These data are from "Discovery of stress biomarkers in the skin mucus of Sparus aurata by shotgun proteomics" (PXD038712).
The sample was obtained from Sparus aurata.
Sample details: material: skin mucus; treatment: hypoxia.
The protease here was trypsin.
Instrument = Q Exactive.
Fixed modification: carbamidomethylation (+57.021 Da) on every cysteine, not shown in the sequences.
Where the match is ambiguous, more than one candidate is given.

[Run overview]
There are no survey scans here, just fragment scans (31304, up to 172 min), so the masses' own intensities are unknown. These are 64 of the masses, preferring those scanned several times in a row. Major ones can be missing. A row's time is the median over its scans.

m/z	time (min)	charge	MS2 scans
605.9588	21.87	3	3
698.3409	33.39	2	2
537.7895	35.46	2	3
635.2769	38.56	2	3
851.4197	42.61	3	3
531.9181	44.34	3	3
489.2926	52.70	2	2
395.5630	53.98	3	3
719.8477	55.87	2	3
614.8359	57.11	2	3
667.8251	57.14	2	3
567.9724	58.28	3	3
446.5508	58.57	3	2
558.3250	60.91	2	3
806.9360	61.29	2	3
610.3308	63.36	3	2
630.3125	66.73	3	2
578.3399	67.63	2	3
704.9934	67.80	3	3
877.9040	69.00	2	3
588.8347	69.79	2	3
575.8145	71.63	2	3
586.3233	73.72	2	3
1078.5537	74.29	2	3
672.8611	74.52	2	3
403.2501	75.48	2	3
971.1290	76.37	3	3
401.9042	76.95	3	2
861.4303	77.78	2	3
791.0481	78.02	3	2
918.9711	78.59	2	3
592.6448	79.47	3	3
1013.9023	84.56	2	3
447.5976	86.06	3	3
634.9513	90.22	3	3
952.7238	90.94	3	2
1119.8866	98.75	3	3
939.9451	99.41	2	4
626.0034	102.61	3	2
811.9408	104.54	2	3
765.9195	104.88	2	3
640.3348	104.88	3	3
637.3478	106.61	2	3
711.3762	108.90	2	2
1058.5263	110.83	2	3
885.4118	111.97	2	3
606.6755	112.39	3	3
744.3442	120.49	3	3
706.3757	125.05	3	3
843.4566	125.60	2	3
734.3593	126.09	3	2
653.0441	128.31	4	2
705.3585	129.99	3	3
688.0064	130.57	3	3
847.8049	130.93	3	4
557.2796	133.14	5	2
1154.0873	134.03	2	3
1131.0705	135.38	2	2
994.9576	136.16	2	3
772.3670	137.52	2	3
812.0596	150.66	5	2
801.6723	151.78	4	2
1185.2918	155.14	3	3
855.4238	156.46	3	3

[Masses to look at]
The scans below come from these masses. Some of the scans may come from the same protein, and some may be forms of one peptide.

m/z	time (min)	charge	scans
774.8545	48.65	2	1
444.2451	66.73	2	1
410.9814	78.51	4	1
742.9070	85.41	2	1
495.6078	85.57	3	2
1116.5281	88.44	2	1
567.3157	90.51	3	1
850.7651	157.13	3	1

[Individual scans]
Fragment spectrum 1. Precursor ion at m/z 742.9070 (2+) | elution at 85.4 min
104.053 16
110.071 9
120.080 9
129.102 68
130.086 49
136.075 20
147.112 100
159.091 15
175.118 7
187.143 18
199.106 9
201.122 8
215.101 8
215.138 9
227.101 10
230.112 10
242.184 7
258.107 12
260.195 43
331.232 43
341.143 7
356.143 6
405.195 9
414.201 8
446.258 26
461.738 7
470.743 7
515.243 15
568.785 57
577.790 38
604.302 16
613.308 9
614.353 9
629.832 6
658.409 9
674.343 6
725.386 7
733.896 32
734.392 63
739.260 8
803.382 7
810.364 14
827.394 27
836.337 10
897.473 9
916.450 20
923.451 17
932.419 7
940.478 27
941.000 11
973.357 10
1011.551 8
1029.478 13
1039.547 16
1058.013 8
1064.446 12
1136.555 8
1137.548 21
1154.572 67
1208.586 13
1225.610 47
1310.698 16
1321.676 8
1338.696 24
Best candidate: QEALRNDLVDALK 0.99
Protein: F-actin-capping protein subunit beta (CAPZB, A0A671TJJ0)
Peak assignments:
104.053 16 ?
110.071 9 ?
120.080 9 ?
129.102 68 y1-H2O
130.086 49 y1-NH3
136.075 20 ?
147.112 100 y1
159.091 15 ?
175.118 7 ?
187.143 18 ?
199.106 9 ?
201.122 8 ?
215.101 8 int. VD
215.138 9 ?
227.101 10 ?
230.112 10 a2
242.184 7 y2-H2O
258.107 12 b2
260.195 43 y2
331.232 43 y3
341.143 7 ?
356.143 6 ?
405.195 9 b7-H2O^2
414.201 8 b7^2
446.258 26 y4
461.738 7 b8-H2O^2
470.743 7 b8^2
515.243 15 ?
568.785 57 b10-H2O^2
577.790 38 b10^2
604.302 16 b11-H2O^2
613.308 9 b11^2
614.353 9 y11^2
629.832 6 ?
658.409 9 y6
674.343 6 ?
725.386 7 ?
733.896 32 parent-H2O^2
734.392 63 parent-NH3^2
739.260 8 ?
803.382 7 ?
810.364 14 b7-NH3
827.394 27 b7
836.337 10 ?
897.473 9 ?
916.450 20 ?
923.451 17 b8-NH3
932.419 7 ?
940.478 27 b8
941.000 11 ?
973.357 10 ?
1011.551 8 a9
1029.478 13 ?
1039.547 16 b9
1058.013 8 ?
1064.446 12 ?
1136.555 8 b10-H2O
1137.548 21 b10-NH3
1154.572 67 b10
1208.586 13 b11-NH3
1225.610 47 b11
1310.698 16 a12
1321.676 8 b12-NH3
1338.696 24 b12

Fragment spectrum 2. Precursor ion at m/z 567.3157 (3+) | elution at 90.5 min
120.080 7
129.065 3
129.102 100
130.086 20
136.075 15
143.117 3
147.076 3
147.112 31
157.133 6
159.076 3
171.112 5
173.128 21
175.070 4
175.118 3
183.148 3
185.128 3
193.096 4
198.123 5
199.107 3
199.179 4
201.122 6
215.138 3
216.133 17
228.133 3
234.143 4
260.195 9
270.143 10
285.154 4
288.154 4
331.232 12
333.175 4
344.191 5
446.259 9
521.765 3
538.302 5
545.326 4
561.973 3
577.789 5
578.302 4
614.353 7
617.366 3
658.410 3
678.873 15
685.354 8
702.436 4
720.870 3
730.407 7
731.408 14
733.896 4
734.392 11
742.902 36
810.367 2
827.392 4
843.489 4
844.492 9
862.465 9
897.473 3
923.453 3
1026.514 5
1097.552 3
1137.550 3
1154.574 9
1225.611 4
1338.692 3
Against scan 1, the neutral mass is about 215.13 Da heavier. The peaks in common include that scan's y1, y2, y3, y4, y6 and y11^2. Shifted by that mass, divided by the ion's charge: that scan's b7^2 to 521.765 (b9^2 here), b8^2 to 578.302 (b10^2 here), b10^2 to 685.354 (b12^2 here), b11^2 to 720.870 (b13^2 here).
Best candidate: SKQEALRNDLVDALK 0.99
Protein: F-actin-capping protein subunit beta (CAPZB, A0A671TJJ0)
Peak assignments:
120.080 7 ?
129.065 3 ?
129.102 100 y1-H2O
130.086 20 y1-NH3
136.075 15 ?
143.117 3 ?
147.076 3 ?
147.112 31 y1
157.133 6 ?
159.076 3 ?
171.112 5 ?
173.128 21 ?
175.070 4 ?
175.118 3 ?
183.148 3 ?
185.128 3 ?
193.096 4 ?
198.123 5 b2-H2O
199.107 3 b2-NH3
199.179 4 ?
201.122 6 ?
215.138 3 ?
216.133 17 b2
228.133 3 ?
234.143 4 ?
260.195 9 y2
270.143 10 ?
285.154 4 ?
288.154 4 ?
331.232 12 y3
333.175 4 ?
344.191 5 b3
446.259 9 y4
521.765 3 b9^2
538.302 5 y14^3
545.326 4 y5
561.973 3 ?
577.789 5 ?
578.302 4 b10^2
614.353 7 y11^2
617.366 3 ?
658.410 3 y6
678.873 15 y12^2
685.354 8 b12^2
702.436 4 ?
720.870 3 b13^2
730.407 7 ?
731.408 14 ?
733.896 4 y13-H2O^2
734.392 11 y13-NH3^2
742.902 36 y13^2
810.367 2 ?
827.392 4 ?
843.489 4 ?
844.492 9 ?
862.465 9 ?
897.473 3 ?
923.453 3 ?
1026.514 5 ?
1097.552 3 ?
1137.550 3 ?
1154.574 9 ?
1225.611 4 ?
1338.692 3 ?

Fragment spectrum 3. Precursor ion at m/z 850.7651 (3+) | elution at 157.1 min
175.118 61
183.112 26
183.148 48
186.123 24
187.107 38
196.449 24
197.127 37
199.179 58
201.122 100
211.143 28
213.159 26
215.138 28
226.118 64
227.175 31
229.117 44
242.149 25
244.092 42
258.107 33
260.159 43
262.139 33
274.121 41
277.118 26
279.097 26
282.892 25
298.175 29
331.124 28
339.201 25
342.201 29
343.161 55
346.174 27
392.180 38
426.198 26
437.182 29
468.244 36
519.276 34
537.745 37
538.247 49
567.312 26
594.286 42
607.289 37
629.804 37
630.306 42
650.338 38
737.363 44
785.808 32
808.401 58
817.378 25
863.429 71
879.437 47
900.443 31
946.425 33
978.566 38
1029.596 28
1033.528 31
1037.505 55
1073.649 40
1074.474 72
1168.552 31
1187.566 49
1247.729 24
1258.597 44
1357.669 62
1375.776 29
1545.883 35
Best candidate: ADERPTFEQLAVTVQDVLYDLQ 0.90
Protein: Tyrosine-protein kinase (BTK, A0A671X8D5)
Peak assignments:
175.118 61 ?
183.112 26 ?
183.148 48 ?
186.123 24 ?
187.107 38 ?
196.449 24 ?
197.127 37 ?
199.179 58 ?
201.122 100 ?
211.143 28 ?
213.159 26 ?
215.138 28 ?
226.118 64 ?
227.175 31 ?
229.117 44 ?
242.149 25 y2-H2O
244.092 42 ?
258.107 33 ?
260.159 43 y2
262.139 33 ?
274.121 41 ?
277.118 26 ?
279.097 26 ?
282.892 25 ?
298.175 29 ?
331.124 28 ?
339.201 25 ?
342.201 29 ?
343.161 55 ?
346.174 27 ?
392.180 38 ?
426.198 26 ?
437.182 29 ?
468.244 36 ?
519.276 34 ?
537.745 37 b9^2
538.247 49 y4
567.312 26 ?
594.286 42 b10^2
607.289 37 ?
629.804 37 b11^2
630.306 42 b11^2+i
650.338 38 ?
737.363 44 ?
785.808 32 ?
808.401 58 ?
817.378 25 b7
863.429 71 ?
879.437 47 ?
900.443 31 ?
946.425 33 b8
978.566 38 ?
1029.596 28 ?
1033.528 31 ?
1037.505 55 ?
1073.649 40 ?
1074.474 72 b9
1168.552 31 ?
1187.566 49 b10
1247.729 24 ?
1258.597 44 b11
1357.669 62 b12
1375.776 29 ?
1545.883 35 ?

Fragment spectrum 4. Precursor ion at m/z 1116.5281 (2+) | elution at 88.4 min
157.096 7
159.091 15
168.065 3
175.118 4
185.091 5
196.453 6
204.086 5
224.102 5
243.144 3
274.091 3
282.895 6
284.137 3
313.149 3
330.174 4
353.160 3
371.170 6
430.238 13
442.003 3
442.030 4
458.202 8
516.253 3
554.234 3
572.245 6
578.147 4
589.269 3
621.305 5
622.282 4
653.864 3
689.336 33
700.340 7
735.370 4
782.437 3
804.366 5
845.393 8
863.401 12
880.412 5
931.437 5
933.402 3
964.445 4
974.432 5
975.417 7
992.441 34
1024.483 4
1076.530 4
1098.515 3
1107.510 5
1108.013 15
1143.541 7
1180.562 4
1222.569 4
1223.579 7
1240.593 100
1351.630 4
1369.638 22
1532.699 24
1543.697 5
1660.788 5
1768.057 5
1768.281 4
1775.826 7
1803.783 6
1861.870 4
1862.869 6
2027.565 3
Best candidate: SPWSNKYEPPIEDGAMPSAR 0.99
Protein: F-actin-capping protein subunit beta (CAPZB, A0A671TJJ0)
Peak assignments:
157.096 7 a2
159.091 15 W immonium
168.065 3 ?
175.118 4 y1
185.091 5 b2
196.453 6 ?
204.086 5 ?
224.102 5 ?
243.144 3 int. NK
274.091 3 ?
282.895 6 ?
284.137 3 int. PW
313.149 3 ?
330.174 4 int. SNK
353.160 3 b3-H2O
371.170 6 b3
430.238 13 y4
442.003 3 ?
442.030 4 ?
458.202 8 b4
516.253 3 int. WSNK
554.234 3 b5-H2O
572.245 6 b5
578.147 4 ?
589.269 3 ?
621.305 5 ?
622.282 4 ?
653.864 3 ?
689.336 33 y7
700.340 7 b6
735.370 4 ?
782.437 3 ?
804.366 5 y8
845.393 8 b7-H2O
863.401 12 b7
880.412 5 ?
931.437 5 y17^2
933.402 3 y9
964.445 4 a8
974.432 5 b8-H2O
975.417 7 b8-NH3
992.441 34 b8
1024.483 4 y18^2
1076.530 4 ?
1098.515 3 ?
1107.510 5 parent-H2O^2
1108.013 15 parent-NH3^2
1143.541 7 y11
1180.562 4 ?
1222.569 4 ?
1223.579 7 y12-NH3
1240.593 100 y12
1351.630 4 y13-H2O
1369.638 22 y13
1532.699 24 y14
1543.697 5 b13
1660.788 5 y15
1768.057 5 ?
1768.281 4 ?
1775.826 7 ?
1803.783 6 ?
1861.870 4 y17
1862.869 6 y17+i
2027.565 3 ?

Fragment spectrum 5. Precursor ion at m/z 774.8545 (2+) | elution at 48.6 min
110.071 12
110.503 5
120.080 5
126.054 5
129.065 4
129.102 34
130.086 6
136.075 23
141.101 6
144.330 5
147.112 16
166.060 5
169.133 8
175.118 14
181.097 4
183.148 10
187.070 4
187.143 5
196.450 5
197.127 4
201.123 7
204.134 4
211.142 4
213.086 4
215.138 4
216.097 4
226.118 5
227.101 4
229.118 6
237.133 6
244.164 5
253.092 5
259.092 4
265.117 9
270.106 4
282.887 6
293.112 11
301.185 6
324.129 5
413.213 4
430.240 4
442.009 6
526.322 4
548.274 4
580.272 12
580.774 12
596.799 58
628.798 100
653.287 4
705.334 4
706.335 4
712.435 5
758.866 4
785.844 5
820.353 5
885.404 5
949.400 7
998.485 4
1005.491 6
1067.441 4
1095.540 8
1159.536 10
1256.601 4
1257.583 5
Best candidate: YEPPIEDGAM(ox)PSAR 0.99
Protein: F-actin-capping protein subunit beta (CAPZB, A0A671TJJ0)
Peak assignments:
110.071 12 ?
110.503 5 ?
120.080 5 ?
126.054 5 ?
129.065 4 ?
129.102 34 ?
130.086 6 ?
136.075 23 Y immonium
141.101 6 ?
144.330 5 ?
147.112 16 ?
166.060 5 ?
169.133 8 ?
175.118 14 y1
181.097 4 ?
183.148 10 ?
187.070 4 ?
187.143 5 ?
196.450 5 ?
197.127 4 ?
201.123 7 ?
204.134 4 ?
211.142 4 ?
213.086 4 ?
215.138 4 ?
216.097 4 ?
226.118 5 ?
227.101 4 ?
229.118 6 ?
237.133 6 ?
244.164 5 ?
253.092 5 ?
259.092 4 ?
265.117 9 a2
270.106 4 ?
282.887 6 ?
293.112 11 b2
301.185 6 ?
324.129 5 ?
413.213 4 y4-NH3
430.240 4 y4
442.009 6 ?
526.322 4 ?
548.274 4 y11-CH4SO^2
580.272 12 y11^2
580.774 12 y11^2+i
596.799 58 y12-CH4SO^2
628.798 100 y12^2
653.287 4 ?
705.334 4 y7
706.335 4 ?
712.435 5 ?
758.866 4 ?
785.844 5 ?
820.353 5 y8
885.404 5 y9-CH4SO
949.400 7 y9
998.485 4 y10-CH4SO
1005.491 6 ?
1067.441 4 ?
1095.540 8 y11-CH4SO
1159.536 10 y11
1256.601 4 ?
1257.583 5 ?

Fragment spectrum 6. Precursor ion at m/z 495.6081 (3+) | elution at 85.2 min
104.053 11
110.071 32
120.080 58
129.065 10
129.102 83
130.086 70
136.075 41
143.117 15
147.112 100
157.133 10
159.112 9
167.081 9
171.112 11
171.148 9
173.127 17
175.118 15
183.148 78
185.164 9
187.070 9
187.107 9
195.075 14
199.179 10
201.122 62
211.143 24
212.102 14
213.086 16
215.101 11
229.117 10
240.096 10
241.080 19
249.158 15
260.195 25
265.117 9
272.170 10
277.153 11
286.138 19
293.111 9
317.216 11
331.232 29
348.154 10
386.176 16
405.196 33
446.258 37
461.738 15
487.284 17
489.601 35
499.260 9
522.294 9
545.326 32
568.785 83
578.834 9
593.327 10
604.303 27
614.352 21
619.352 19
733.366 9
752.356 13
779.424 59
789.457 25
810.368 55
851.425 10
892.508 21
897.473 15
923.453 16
The same neutral mass as scan 1, at another charge and at about the same time. The peaks in common include scan 1's y1, y2, y3, y4 and y11^2.
Best candidate: QEALRNDLVDALK 0.99
Protein: F-actin-capping protein subunit beta (CAPZB, A0A671TJJ0)
Peak assignments:
104.053 11 ?
110.071 32 ?
120.080 58 ?
129.065 10 ?
129.102 83 y1-H2O
130.086 70 y1-NH3
136.075 41 ?
143.117 15 ?
147.112 100 y1
157.133 10 ?
159.112 9 ?
167.081 9 ?
171.112 11 ?
171.148 9 ?
173.127 17 ?
175.118 15 ?
183.148 78 ?
185.164 9 ?
187.070 9 int. DA
187.107 9 int. VD-CO
195.075 14 ?
199.179 10 ?
201.122 62 int. DL-CO
211.143 24 ?
212.102 14 ?
213.086 16 ?
215.101 11 int. VD
229.117 10 int. DL
240.096 10 b2-H2O
241.080 19 b2-NH3
249.158 15 ?
260.195 25 y2
265.117 9 ?
272.170 10 ?
277.153 11 ?
286.138 19 int. VDA
293.111 9 ?
317.216 11 ?
331.232 29 y3
348.154 10 ?
386.176 16 int. RND
405.196 33 b7-H2O^2
446.258 37 y4
461.738 15 b8-H2O^2
487.284 17 ?
489.601 35 parent-H2O^3
499.260 9 int. LRND
522.294 9 y9^2
545.326 32 y5
568.785 83 b10-H2O^2
578.834 9 y10^2
593.327 10 ?
604.303 27 b11-H2O^2
614.352 21 y11^2
619.352 19 ?
733.366 9 ?
752.356 13 ?
779.424 59 ?
789.457 25 ?
810.368 55 b7-NH3
851.425 10 ?
892.508 21 ?
897.473 15 ?
923.453 16 b8-NH3

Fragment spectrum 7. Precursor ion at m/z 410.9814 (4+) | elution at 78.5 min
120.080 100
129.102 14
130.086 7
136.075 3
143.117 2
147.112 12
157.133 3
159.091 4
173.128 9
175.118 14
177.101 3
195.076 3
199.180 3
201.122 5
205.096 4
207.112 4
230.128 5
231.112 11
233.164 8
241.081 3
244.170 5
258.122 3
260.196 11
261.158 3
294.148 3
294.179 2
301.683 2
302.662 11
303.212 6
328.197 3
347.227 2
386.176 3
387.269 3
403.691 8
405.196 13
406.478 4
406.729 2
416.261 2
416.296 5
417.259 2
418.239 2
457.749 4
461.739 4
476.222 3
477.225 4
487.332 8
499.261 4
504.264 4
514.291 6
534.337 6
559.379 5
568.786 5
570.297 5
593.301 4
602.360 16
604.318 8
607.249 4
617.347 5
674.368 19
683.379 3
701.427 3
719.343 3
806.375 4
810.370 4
Compared with scan 6, this peptide measures about 156.09 Da heavier. Shifted by that mass: scan 6's y1 to 303.212 (y2 here), y2 to 416.296 (y3 here), y3 to 487.332 (y4 here), y4 to 602.360 (y5 here), y5 to 701.427 (y6 here).
Best candidate: QEALRNDLVDALKR 0.90
Protein: F-actin-capping protein subunit beta (CAPZB, A0A671TJJ0)
Peak assignments:
120.080 100 ?
129.102 14 ?
130.086 7 ?
136.075 3 ?
143.117 2 ?
147.112 12 ?
157.133 3 ?
159.091 4 ?
173.128 9 ?
175.118 14 y1
177.101 3 ?
195.076 3 ?
199.180 3 ?
201.122 5 ?
205.096 4 ?
207.112 4 ?
230.128 5 ?
231.112 11 ?
233.164 8 ?
241.081 3 b2-NH3
244.170 5 y4^2
258.122 3 ?
260.196 11 ?
261.158 3 ?
294.148 3 ?
294.179 2 ?
301.683 2 y5^2
302.662 11 ?
303.212 6 y2
328.197 3 ?
347.227 2 ?
386.176 3 int. RND
387.269 3 ?
403.691 8 ?
405.196 13 b7-H2O^2
406.478 4 parent-H2O^4
406.729 2 parent-NH3^4
416.261 2 ?
416.296 5 y3
417.259 2 ?
418.239 2 ?
457.749 4 ?
461.739 4 b8-H2O^2
476.222 3 ?
477.225 4 ?
487.332 8 y4
499.261 4 int. LRND
504.264 4 ?
514.291 6 ?
534.337 6 ?
559.379 5 ?
568.786 5 b10-H2O^2
570.297 5 ?
593.301 4 ?
602.360 16 y5
604.318 8 ?
607.249 4 ?
617.347 5 ?
674.368 19 ?
683.379 3 ?
701.427 3 y6
719.343 3 ?
806.375 4 ?
810.370 4 b7-NH3
Likely interfering peptide: QFFSDWRDK [z=3] - y1 147.112, y3 418.239, y4 604.318, y5 719.343, y6 806.375

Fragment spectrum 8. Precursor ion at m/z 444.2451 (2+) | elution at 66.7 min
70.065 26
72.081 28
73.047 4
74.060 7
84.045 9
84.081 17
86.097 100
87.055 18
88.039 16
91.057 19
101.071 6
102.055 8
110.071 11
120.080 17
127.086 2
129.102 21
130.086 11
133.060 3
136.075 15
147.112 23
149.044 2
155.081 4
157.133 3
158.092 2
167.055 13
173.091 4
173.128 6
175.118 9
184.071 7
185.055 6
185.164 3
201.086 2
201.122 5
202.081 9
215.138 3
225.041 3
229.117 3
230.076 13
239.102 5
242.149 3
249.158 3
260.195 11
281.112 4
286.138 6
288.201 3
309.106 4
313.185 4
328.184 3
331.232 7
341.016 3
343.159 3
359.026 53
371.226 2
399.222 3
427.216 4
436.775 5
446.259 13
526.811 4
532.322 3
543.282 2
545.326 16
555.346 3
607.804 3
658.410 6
Relative to scan 1, this peptide measures about 597.32 Da lighter. Recurring here: that scan's y1, y2, y3, y4 and y6. Shifted by that mass: scan 1's b7 to 230.076 (b2 here), b8 to 343.159 (b3 here).
Best candidate: NDLVDALK 0.99
Protein: F-actin-capping protein subunit beta (CAPZB, A0A671TJJ0)
Peak assignments:
70.065 26 ?
72.081 28 V immonium
73.047 4 ?
74.060 7 ?
84.045 9 ?
84.081 17 K-NH3 immonium
86.097 100 L/I immonium
87.055 18 a1
88.039 16 D immonium
91.057 19 ?
101.071 6 ?
102.055 8 ?
110.071 11 ?
120.080 17 ?
127.086 2 ?
129.102 21 y1-H2O
130.086 11 y1-NH3
133.060 3 ?
136.075 15 ?
147.112 23 y1
149.044 2 ?
155.081 4 ?
157.133 3 ?
158.092 2 ?
167.055 13 ?
173.091 4 ?
173.128 6 ?
175.118 9 ?
184.071 7 ?
185.055 6 ?
185.164 3 ?
201.086 2 ?
201.122 5 int. DL-CO
202.081 9 a2
215.138 3 ?
225.041 3 ?
229.117 3 int. DL
230.076 13 b2
239.102 5 ?
242.149 3 ?
249.158 3 ?
260.195 11 y2
281.112 4 ?
286.138 6 int. VDA
288.201 3 ?
309.106 4 ?
313.185 4 ?
328.184 3 int. DLV
331.232 7 y3
341.016 3 ?
343.159 3 b3
359.026 53 ?
371.226 2 ?
399.222 3 int. LVDA
427.216 4 ?
436.775 5 ?
446.259 13 y4
526.811 4 ?
532.322 3 ?
543.282 2 ?
545.326 16 y5
555.346 3 ?
607.804 3 ?
658.410 6 y6

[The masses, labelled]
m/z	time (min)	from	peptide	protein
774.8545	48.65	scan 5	YEPPIEDGAM(ox)PSAR	CAPZB
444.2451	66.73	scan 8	NDLVDALK	CAPZB
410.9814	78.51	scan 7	QEALRNDLVDALKR	CAPZB
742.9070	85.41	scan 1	QEALRNDLVDALK	CAPZB
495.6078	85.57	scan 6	QEALRNDLVDALK	CAPZB
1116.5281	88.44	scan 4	SPWSNKYEPPIEDGAMPSAR	CAPZB
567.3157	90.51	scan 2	SKQEALRNDLVDALK	CAPZB
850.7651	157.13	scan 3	ADERPTFEQLAVTVQDVLYDLQ	BTK

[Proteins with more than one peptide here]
- Scans 1, 2, 4, 5, 6, 7 and 8: 6 peptides of F-actin-capping protein subunit beta (CAPZB, A0A671TJJ0). These scans cover residues 81-100 and 261-276 of its 280 residues.